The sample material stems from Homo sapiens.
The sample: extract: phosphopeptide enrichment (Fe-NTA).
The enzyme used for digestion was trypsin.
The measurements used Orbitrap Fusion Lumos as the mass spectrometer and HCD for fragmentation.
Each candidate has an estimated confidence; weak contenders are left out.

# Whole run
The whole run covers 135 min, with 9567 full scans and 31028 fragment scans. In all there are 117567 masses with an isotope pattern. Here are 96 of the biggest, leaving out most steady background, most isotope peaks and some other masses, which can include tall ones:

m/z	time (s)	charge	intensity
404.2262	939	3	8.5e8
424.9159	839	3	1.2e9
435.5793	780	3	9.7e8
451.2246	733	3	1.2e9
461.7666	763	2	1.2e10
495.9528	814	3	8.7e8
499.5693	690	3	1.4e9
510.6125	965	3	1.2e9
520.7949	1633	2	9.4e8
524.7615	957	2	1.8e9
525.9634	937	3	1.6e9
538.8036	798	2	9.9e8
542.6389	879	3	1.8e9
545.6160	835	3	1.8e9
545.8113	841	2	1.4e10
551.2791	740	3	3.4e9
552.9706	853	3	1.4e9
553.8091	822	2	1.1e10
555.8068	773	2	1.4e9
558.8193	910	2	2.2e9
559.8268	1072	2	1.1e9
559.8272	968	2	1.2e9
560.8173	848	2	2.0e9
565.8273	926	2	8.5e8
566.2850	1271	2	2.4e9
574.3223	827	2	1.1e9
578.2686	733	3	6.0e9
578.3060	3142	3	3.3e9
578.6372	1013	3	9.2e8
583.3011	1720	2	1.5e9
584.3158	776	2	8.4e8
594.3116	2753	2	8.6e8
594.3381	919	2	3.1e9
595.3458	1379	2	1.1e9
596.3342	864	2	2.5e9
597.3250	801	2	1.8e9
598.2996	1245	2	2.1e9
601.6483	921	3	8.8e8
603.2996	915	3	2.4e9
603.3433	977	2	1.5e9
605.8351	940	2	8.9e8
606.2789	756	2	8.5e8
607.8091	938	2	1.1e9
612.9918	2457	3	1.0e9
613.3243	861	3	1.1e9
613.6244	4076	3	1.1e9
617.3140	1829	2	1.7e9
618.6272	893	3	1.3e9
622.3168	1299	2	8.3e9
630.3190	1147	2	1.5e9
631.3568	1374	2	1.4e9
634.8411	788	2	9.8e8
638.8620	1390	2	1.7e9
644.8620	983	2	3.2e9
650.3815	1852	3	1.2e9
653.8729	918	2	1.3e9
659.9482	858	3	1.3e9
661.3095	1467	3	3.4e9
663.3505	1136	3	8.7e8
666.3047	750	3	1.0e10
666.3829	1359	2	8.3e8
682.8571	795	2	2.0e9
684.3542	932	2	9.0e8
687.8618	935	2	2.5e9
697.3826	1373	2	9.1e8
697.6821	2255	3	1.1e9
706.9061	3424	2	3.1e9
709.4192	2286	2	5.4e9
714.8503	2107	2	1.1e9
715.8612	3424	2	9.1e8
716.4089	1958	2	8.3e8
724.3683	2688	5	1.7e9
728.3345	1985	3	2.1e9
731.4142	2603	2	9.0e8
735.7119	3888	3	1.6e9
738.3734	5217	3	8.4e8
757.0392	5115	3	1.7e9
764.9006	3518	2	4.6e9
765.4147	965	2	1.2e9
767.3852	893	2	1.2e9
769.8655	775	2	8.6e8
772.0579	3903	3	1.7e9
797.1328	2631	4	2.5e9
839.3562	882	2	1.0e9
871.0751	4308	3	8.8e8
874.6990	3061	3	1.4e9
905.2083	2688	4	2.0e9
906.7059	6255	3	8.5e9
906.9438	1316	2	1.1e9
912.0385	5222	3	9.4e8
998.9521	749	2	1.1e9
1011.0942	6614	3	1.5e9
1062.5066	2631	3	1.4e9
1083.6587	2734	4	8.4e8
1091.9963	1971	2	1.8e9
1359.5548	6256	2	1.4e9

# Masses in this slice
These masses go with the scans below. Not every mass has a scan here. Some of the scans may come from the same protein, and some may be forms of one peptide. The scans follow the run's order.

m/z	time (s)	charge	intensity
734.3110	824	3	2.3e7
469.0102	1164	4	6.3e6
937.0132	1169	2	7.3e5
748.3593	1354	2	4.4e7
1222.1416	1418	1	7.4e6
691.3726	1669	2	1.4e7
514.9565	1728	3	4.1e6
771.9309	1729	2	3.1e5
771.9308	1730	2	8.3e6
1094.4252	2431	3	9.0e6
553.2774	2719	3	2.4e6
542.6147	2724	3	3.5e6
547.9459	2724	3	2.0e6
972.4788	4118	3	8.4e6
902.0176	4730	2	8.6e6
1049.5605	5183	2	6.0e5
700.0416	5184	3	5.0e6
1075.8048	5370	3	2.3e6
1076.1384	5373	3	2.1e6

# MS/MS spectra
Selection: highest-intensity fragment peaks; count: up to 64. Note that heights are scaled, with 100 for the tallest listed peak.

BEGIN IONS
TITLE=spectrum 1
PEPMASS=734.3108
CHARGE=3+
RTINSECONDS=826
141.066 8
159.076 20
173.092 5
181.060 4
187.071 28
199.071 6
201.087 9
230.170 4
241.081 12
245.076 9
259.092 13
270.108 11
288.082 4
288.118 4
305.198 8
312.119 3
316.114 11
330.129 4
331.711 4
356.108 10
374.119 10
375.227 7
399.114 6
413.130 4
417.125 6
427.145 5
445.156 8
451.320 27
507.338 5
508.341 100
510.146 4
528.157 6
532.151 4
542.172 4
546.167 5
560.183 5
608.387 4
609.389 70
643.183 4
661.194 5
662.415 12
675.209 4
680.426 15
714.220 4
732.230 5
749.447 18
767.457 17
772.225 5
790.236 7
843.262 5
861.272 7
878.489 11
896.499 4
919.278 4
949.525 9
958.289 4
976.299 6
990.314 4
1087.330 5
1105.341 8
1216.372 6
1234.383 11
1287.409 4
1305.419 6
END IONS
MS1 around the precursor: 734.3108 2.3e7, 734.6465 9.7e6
Candidate: none found

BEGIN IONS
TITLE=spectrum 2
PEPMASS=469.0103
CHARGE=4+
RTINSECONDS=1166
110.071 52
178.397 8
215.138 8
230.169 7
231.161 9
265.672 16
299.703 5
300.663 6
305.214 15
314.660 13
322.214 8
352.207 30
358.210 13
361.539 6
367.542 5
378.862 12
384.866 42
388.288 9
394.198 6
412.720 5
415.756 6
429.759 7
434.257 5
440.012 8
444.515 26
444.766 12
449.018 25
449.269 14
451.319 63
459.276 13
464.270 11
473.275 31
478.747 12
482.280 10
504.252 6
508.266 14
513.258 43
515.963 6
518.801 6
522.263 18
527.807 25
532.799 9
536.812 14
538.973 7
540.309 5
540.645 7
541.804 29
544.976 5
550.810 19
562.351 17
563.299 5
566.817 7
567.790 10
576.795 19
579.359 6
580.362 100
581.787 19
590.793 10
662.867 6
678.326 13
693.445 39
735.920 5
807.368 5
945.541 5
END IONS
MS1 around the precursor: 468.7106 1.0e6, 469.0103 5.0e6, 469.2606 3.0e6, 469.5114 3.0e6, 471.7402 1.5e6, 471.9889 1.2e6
Candidate: [TMTpro]-RS[Phospho]LTNSHLEK[TMTpro]
Match probability: 0.99
Annotation: imm. H (110.071) | internal-LT (215.138) | b1^2 (231.161) | b2-98^2 (265.672) | tag ion (305.214) | b2^2 (314.660) | b3-98^2 (322.214) | b7^3 (394.198) | b4-18^2 (412.720) | y4^2 (415.756) | b5-98^2 (429.759) | precursor-98^4 (444.515) | precursor-98^4 iso1 (444.766) | y1 (451.319) | y5^2 (459.276) | b6-98^2 (473.275) | b5^2 (478.747) | b6-18^2 (513.258) | b6^2 (522.263) | b7-98^2 (541.804) | y2-18 (562.351) | y7^2 (566.817) | y2 (580.362) | b7-18^2 (581.787) | b7^2 (590.793) | b9-98^2 (662.867) | y3 (693.445) | b6-98 (945.541)

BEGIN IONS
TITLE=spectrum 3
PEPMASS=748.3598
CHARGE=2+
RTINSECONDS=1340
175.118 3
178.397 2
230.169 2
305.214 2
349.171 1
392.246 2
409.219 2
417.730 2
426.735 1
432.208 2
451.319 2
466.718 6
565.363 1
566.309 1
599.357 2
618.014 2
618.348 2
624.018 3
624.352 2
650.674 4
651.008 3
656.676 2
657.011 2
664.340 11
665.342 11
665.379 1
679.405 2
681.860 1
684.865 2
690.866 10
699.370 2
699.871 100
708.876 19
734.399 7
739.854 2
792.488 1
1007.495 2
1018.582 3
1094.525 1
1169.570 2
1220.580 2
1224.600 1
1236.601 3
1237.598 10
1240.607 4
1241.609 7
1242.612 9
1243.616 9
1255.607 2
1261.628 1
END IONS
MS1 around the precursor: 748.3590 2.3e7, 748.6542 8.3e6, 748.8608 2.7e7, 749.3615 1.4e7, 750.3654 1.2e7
Candidate: [TMTpro]-SSSVS[Phospho]PSASFR
Match probability: 0.90
Annotation: y1 (175.118) | tag ion (305.214) | b1 (392.246) | y3 (409.219) | b3 (566.309) | y6 (664.340) | b4 (665.379) | precursor-98^2 (699.370) | b5-98 (734.399)

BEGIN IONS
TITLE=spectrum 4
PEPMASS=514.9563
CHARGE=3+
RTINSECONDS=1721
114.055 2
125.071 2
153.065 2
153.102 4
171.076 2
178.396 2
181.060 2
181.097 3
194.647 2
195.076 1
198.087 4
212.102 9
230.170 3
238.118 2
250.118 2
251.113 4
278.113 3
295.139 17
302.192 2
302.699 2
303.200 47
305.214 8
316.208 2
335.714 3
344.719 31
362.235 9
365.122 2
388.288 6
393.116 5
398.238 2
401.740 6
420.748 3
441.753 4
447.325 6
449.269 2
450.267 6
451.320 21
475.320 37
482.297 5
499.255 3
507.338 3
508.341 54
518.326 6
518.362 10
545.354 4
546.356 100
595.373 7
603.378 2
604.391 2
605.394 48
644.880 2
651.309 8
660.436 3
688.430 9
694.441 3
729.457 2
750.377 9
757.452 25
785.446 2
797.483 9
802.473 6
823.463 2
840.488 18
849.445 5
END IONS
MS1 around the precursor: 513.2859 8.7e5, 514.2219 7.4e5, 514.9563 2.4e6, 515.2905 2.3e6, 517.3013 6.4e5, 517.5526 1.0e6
Candidate: [TMTpro]-GLAPNT[Phospho]PGK[TMTpro]
Match probability: 0.99
Annotation: internal-PN (212.102) | y3^2 (303.200) | tag ion (305.214) | y4-98^2 (344.719) | b1 (362.235) | internal-PNT[Phospho] (393.116) | y5-98^2 (401.740) | a2 (447.325) | y6-98^2 (450.267) | y1 (451.320) | b2 (475.320) | precursor-98^3 (482.297) | y6^2 (499.255) | y2 (508.341) | a3 (518.362) | b3 (546.356) | y3 (605.394) | y4-98 (688.430) | a5 (729.457) | b5 (757.452) | y5-98 (802.473) | b6-98 (840.488)

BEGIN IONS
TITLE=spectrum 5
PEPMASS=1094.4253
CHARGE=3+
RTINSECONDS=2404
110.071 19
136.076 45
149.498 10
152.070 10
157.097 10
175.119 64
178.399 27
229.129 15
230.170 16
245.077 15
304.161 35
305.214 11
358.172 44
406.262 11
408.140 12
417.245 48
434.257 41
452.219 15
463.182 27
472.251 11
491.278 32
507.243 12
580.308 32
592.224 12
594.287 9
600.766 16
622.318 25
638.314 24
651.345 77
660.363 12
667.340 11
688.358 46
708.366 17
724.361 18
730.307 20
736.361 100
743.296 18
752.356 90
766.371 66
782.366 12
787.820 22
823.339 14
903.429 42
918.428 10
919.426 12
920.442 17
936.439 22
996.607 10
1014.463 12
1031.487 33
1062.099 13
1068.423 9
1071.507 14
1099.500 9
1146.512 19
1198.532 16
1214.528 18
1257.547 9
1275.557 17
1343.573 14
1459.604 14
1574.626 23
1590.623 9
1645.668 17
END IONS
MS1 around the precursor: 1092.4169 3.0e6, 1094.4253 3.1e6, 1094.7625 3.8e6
Candidate: no reliable match

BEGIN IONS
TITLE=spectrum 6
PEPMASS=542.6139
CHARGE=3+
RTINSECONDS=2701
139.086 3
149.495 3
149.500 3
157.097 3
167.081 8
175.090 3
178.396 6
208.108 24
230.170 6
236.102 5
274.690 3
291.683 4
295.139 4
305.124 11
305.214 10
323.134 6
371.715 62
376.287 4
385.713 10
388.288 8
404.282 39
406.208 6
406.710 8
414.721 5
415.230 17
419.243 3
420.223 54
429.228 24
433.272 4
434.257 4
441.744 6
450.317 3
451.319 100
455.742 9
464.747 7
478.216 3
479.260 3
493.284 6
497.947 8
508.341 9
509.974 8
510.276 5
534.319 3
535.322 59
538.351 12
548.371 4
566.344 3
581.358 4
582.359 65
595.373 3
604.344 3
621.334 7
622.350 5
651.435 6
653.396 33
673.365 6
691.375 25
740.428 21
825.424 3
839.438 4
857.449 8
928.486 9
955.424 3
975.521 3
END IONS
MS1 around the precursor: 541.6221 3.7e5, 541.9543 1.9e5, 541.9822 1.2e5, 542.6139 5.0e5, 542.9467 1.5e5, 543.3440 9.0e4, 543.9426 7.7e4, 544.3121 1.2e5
Candidate: [TMTpro]-VMSS[Phospho]PSAMK[TMTpro]
Match probability: 0.98
Annotation: y2^2 (291.683) | tag ion (305.214) | a1 (376.287) | b1 (404.282) | y5^2 (419.243) | y1 (451.319) | b2 (535.322) | y2 (582.359) | b3-18 (604.344) | b3 (622.350) | y3 (653.396) | b4-98 (691.375) | y4 (740.428) | b6-18 (955.424)

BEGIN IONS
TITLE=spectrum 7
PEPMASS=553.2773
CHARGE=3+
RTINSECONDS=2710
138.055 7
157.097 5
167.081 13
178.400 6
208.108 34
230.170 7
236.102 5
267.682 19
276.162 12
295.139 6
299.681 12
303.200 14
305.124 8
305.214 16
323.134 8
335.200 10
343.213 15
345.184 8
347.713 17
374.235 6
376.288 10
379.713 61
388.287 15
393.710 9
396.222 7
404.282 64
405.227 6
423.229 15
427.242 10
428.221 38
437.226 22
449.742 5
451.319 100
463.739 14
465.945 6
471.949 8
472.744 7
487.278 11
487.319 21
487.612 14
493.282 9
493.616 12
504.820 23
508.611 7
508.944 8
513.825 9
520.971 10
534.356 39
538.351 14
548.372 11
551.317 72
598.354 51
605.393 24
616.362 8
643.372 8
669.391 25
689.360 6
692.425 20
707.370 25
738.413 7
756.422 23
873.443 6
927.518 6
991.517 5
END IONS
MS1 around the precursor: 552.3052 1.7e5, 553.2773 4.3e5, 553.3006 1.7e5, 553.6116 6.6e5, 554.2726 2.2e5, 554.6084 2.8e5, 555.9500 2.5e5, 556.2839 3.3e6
Candidate: [TMTpro]-VM[Oxidation]SS[Phospho]PSAM[Oxidation]K[TMTpro]
Match probability: 0.85
Also possible: [TMTpro]-VM[Oxidation]S[Phospho]SPSAM[Oxidation]K[TMTpro] (prob. 0.15)
Annotation (best match): y2-64^2 (267.682) | y2^2 (299.681) | y3-64^2 (303.200) | tag ion (305.214) | y3^2 (335.200) | a1 (376.288) | b1 (404.282) | y5^2 (427.242) | y1 (451.319) | b2-64 (487.319) | y2-64 (534.356) | b2 (551.317) | y2 (598.354) | y3-64 (605.393) | y3 (669.391) | y4-64 (692.425) | b4-98 (707.370) | y4-18 (738.413) | y4 (756.422)

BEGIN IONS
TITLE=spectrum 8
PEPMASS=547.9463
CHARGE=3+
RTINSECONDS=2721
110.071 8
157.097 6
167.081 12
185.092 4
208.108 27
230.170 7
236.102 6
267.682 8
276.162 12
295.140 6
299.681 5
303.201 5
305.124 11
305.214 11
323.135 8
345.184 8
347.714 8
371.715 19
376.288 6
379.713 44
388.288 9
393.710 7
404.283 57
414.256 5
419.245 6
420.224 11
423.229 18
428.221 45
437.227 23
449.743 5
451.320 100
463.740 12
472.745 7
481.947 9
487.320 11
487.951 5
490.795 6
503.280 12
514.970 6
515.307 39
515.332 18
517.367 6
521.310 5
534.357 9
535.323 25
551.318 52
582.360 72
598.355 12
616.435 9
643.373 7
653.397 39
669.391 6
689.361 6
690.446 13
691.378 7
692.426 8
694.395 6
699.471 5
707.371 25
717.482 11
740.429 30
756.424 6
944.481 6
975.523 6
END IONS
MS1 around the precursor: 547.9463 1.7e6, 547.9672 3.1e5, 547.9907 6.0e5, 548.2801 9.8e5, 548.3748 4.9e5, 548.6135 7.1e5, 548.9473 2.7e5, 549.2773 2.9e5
Against scan 7, this peptide measures about 15.99 Da lighter. Shared peaks include that scan's b1, b2 and y1. Moved by the same mass, divided by the ion's charge: that scan's y2 to 582.360, y3 to 653.397, y4 to 740.429, y5^2 to 419.245.
Candidate: [TMTpro]-VM[Oxidation]SS[Phospho]PSAMK[TMTpro]
Match probability: 0.80
Also possible: [TMTpro]-VM[Oxidation]S[Phospho]SPSAMK[TMTpro] (prob. 0.20)
Annotation (best match): tag ion (305.214) | a1 (376.288) | b1 (404.283) | y5^2 (419.245) | y1 (451.320) | b2-64 (487.320) | b2 (551.318) | y2 (582.360) | y3 (653.397) | b4-98 (707.371) | y4 (740.429)

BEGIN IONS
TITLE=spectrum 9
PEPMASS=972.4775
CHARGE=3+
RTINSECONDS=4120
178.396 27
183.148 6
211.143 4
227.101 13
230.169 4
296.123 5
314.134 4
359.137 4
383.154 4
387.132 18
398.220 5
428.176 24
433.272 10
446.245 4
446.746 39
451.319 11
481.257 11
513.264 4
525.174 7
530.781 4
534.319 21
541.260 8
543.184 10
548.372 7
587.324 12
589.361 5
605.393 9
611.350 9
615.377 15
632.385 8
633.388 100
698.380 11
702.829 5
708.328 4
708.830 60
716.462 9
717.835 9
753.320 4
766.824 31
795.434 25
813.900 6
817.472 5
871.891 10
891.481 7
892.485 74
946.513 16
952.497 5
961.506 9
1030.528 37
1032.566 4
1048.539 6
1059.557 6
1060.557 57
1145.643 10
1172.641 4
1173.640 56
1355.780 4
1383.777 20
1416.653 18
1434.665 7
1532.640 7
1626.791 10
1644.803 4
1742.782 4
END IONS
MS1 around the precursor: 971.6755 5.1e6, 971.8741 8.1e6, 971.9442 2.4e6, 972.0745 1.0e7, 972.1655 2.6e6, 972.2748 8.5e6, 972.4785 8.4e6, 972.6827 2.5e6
Candidate: [TMTpro]-QTVPSENIPLPEC[Carbamidomethyl]SS[Phospho]PPSC[Carbamidomethyl]K[TMTpro]
Match probability: 0.98
Annotation: internal-IP-28 (183.148) | internal-IP (211.143) | internal-PE (227.101) | internal-PSE-18 (296.123) | internal-PSE (314.134) | internal-PEC[Carbamidomethyl] (387.132) | y4^2 (398.220) | internal-PSEN (428.176) | b1 (433.272) | y5^2 (446.746) | y1 (451.319) | y6-98^2 (481.257) | b2 (534.319) | internal-PSENI (541.260) | a3 (605.393) | y2 (611.350) | b3-18 (615.377) | b3 (633.388) | y3 (698.380) | y10-98^2 (717.835) | y10^2 (766.824) | y4 (795.434) | b5 (817.472) | y12^2 (871.891) | y5 (892.485) | b6 (946.513) | y6-98 (961.506) | a7 (1032.566) | y7-98 (1048.539) | b7 (1060.557) | a8 (1145.643) | b8 (1173.640) | a10 (1355.780) | b10 (1383.777) | y10-98 (1434.665) | y10 (1532.640) | y12-98 (1644.803) | y12 (1742.782)

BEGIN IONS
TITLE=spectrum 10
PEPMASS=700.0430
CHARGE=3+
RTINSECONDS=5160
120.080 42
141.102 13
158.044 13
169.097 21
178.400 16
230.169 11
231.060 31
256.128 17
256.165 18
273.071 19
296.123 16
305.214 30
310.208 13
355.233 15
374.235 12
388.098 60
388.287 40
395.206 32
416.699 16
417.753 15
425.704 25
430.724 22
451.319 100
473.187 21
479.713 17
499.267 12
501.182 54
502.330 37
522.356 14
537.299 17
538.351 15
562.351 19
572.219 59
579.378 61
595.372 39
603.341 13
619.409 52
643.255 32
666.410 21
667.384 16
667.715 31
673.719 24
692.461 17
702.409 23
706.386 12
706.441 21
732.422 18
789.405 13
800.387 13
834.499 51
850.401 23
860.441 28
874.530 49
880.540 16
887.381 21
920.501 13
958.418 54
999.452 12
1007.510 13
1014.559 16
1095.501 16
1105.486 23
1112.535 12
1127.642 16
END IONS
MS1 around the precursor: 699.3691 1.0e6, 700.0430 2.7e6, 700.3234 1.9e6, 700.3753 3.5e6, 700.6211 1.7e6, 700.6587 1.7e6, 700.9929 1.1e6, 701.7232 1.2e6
Candidate: [TMTpro]-TGS[Phospho]AGEAFLSTIQK[TMTpro]
Match probability: 0.85
Also possible: [TMTpro]-T[Phospho]GSAGEAFLSTIQK[TMTpro] (prob. 0.15)
Annotation (best match): imm. F (120.080) | tag ion (305.214) | y1 (451.319) | y2-17 (562.351) | y2 (579.378) | b4-98 (603.341) | precursor-98^3 (667.384) | precursor-98^3 iso1 (667.715) | y3 (692.461) | b6-98 (789.405) | b7-98 (860.441) | y5 (880.540) | b6 (887.381) | b7 (958.418) | b8-98 (1007.510) | b8 (1105.486)

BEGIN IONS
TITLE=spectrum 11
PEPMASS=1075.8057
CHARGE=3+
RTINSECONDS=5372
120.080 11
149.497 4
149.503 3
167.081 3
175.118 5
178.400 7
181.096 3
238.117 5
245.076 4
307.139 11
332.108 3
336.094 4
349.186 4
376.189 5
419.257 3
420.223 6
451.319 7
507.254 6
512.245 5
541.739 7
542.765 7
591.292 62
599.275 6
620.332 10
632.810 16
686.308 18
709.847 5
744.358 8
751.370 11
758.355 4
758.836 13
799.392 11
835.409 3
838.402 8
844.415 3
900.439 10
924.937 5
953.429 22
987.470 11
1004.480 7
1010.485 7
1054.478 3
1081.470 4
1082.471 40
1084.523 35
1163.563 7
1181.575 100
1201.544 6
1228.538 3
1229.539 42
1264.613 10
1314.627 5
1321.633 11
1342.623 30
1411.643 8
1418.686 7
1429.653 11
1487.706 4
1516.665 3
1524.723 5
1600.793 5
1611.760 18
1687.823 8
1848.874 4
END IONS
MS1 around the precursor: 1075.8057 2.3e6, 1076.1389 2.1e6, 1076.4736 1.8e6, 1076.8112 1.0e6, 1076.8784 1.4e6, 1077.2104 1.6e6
Candidate: [TMTpro]-NSNMSDEFISLS[Phospho]PGT[Phospho]PPSTLSSSSYR
Match probability: 0.95
Annotation: imm. F (120.080) | y1 (175.118) | internal-DE (245.076) | internal-SDE (332.108) | internal-PGT[Phospho] (336.094) | b1 (419.257) | y4 (512.245) | y10^2 (542.765) | y11^2 (591.292) | y5 (599.275) | b3 (620.332) | y12-98^2 (632.810) | y6 (686.308) | y14-98^2 (709.847) | b4 (751.370) | y14^2 (758.836) | y7 (799.392) | b5 (838.402) | y8 (900.439) | b6 (953.429) | y9 (987.470) | a7 (1054.478) | b7 (1082.471) | y10 (1084.523) | y11-18 (1163.563) | y11 (1181.575) | a8 (1201.544) | b8 (1229.539) | y12-98 (1264.613) | a9 (1314.627) | y13-98 (1321.633) | b9 (1342.623) | b10-18 (1411.643) | y14-98 (1418.686) | b10 (1429.653) | y14 (1516.665) | b11-18 (1524.723) | b12-98 (1611.760)

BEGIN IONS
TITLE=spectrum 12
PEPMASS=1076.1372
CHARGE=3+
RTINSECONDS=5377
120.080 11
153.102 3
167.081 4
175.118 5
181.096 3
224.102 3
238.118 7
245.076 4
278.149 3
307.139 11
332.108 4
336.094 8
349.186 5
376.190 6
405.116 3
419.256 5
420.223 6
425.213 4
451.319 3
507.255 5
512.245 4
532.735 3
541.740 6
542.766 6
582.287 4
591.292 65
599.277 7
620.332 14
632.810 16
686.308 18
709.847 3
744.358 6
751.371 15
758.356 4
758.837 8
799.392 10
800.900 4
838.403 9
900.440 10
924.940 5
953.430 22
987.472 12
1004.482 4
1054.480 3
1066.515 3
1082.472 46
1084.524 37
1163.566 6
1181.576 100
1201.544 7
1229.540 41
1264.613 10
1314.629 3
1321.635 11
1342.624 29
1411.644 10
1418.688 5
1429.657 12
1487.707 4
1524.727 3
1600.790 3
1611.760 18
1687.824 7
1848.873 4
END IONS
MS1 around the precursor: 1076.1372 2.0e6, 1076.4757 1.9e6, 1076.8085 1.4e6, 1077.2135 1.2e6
Candidate: [TMTpro]-NSNMSDEFISLS[Phospho]PGT[Phospho]PPSTLSSSSYR selected as M+1
Match probability: 0.98
Annotation: imm. F (120.080) | y1 (175.118) | internal-DE (245.076) | internal-SDE (332.108) | internal-PGT[Phospho] (336.094) | b1 (419.256) | y3 (425.213) | y4 (512.245) | y10^2 (542.766) | y11-18^2 (582.287) | y11^2 (591.292) | y5 (599.277) | b3 (620.332) | y12-98^2 (632.810) | y6 (686.308) | y14-98^2 (709.847) | b4 (751.371) | y14^2 (758.837) | y7 (799.392) | b5 (838.403) | y8 (900.440) | b6 (953.430) | y9 (987.472) | a7 (1054.480) | y10-18 (1066.515) | b7 (1082.472) | y10 (1084.524) | y11-18 (1163.566) | y11 (1181.576) | a8 (1201.544) | b8 (1229.540) | y12-98 (1264.613) | a9 (1314.629) | y13-98 (1321.635) | b9 (1342.624) | b10-18 (1411.644) | y14-98 (1418.688) | b10 (1429.657) | b11-18 (1524.727) | b12-98 (1611.760)

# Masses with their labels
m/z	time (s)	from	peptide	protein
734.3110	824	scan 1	unknown	-
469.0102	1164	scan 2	[TMTpro]-RS[Phospho]LTNSHLEK[TMTpro]	SLC38A1
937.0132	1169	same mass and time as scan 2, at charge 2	[TMTpro]-RS[Phospho]LTNSHLEK[TMTpro]	SLC38A1
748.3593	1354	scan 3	[TMTpro]-SSSVS[Phospho]PSASFR	TLE4
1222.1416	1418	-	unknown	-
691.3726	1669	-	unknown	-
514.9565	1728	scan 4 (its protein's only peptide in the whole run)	[TMTpro]-GLAPNT[Phospho]PGK[TMTpro]	PRC1 (rests on one peptide)
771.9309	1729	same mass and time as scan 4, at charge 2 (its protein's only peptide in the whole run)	[TMTpro]-GLAPNT[Phospho]PGK[TMTpro]	PRC1 (rests on one peptide)
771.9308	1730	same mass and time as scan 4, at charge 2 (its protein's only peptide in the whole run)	[TMTpro]-GLAPNT[Phospho]PGK[TMTpro]	PRC1 (rests on one peptide)
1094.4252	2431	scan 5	unknown	-
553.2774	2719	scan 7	[TMTpro]-VM[Oxidation]SS[Phospho]PSAM[Oxidation]K[TMTpro] (site uncertain)	BARD1
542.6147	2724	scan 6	[TMTpro]-VMSS[Phospho]PSAMK[TMTpro]	BARD1
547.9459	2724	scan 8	[TMTpro]-VM[Oxidation]SS[Phospho]PSAMK[TMTpro] (site uncertain)	BARD1
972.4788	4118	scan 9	[TMTpro]-QTVPSENIPLPEC[Carbamidomethyl]SS[Phospho]PPSC[Carbamidomethyl]K[TMTpro]	BARD1
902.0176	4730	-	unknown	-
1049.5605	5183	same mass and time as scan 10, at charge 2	[TMTpro]-TGS[Phospho]AGEAFLSTIQK[TMTpro] (site uncertain)	TEPSIN
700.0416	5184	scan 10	[TMTpro]-TGS[Phospho]AGEAFLSTIQK[TMTpro] (site uncertain)	TEPSIN
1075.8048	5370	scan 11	[TMTpro]-NSNMSDEFISLS[Phospho]PGT[Phospho]PPSTLSSSSYR	BARD1
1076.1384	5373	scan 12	[TMTpro]-NSNMSDEFISLS[Phospho]PGT[Phospho]PPSTLSSSSYR selected as M+1	BARD1

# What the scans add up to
- Scans 6, 7, 8, 9, 11 and 12: 3 peptides of BRCA1-associated RING domain protein 1 (BARD1, Q99728). These scans cover residues 350-369, 380-405 and 407-415 of its 777 residues.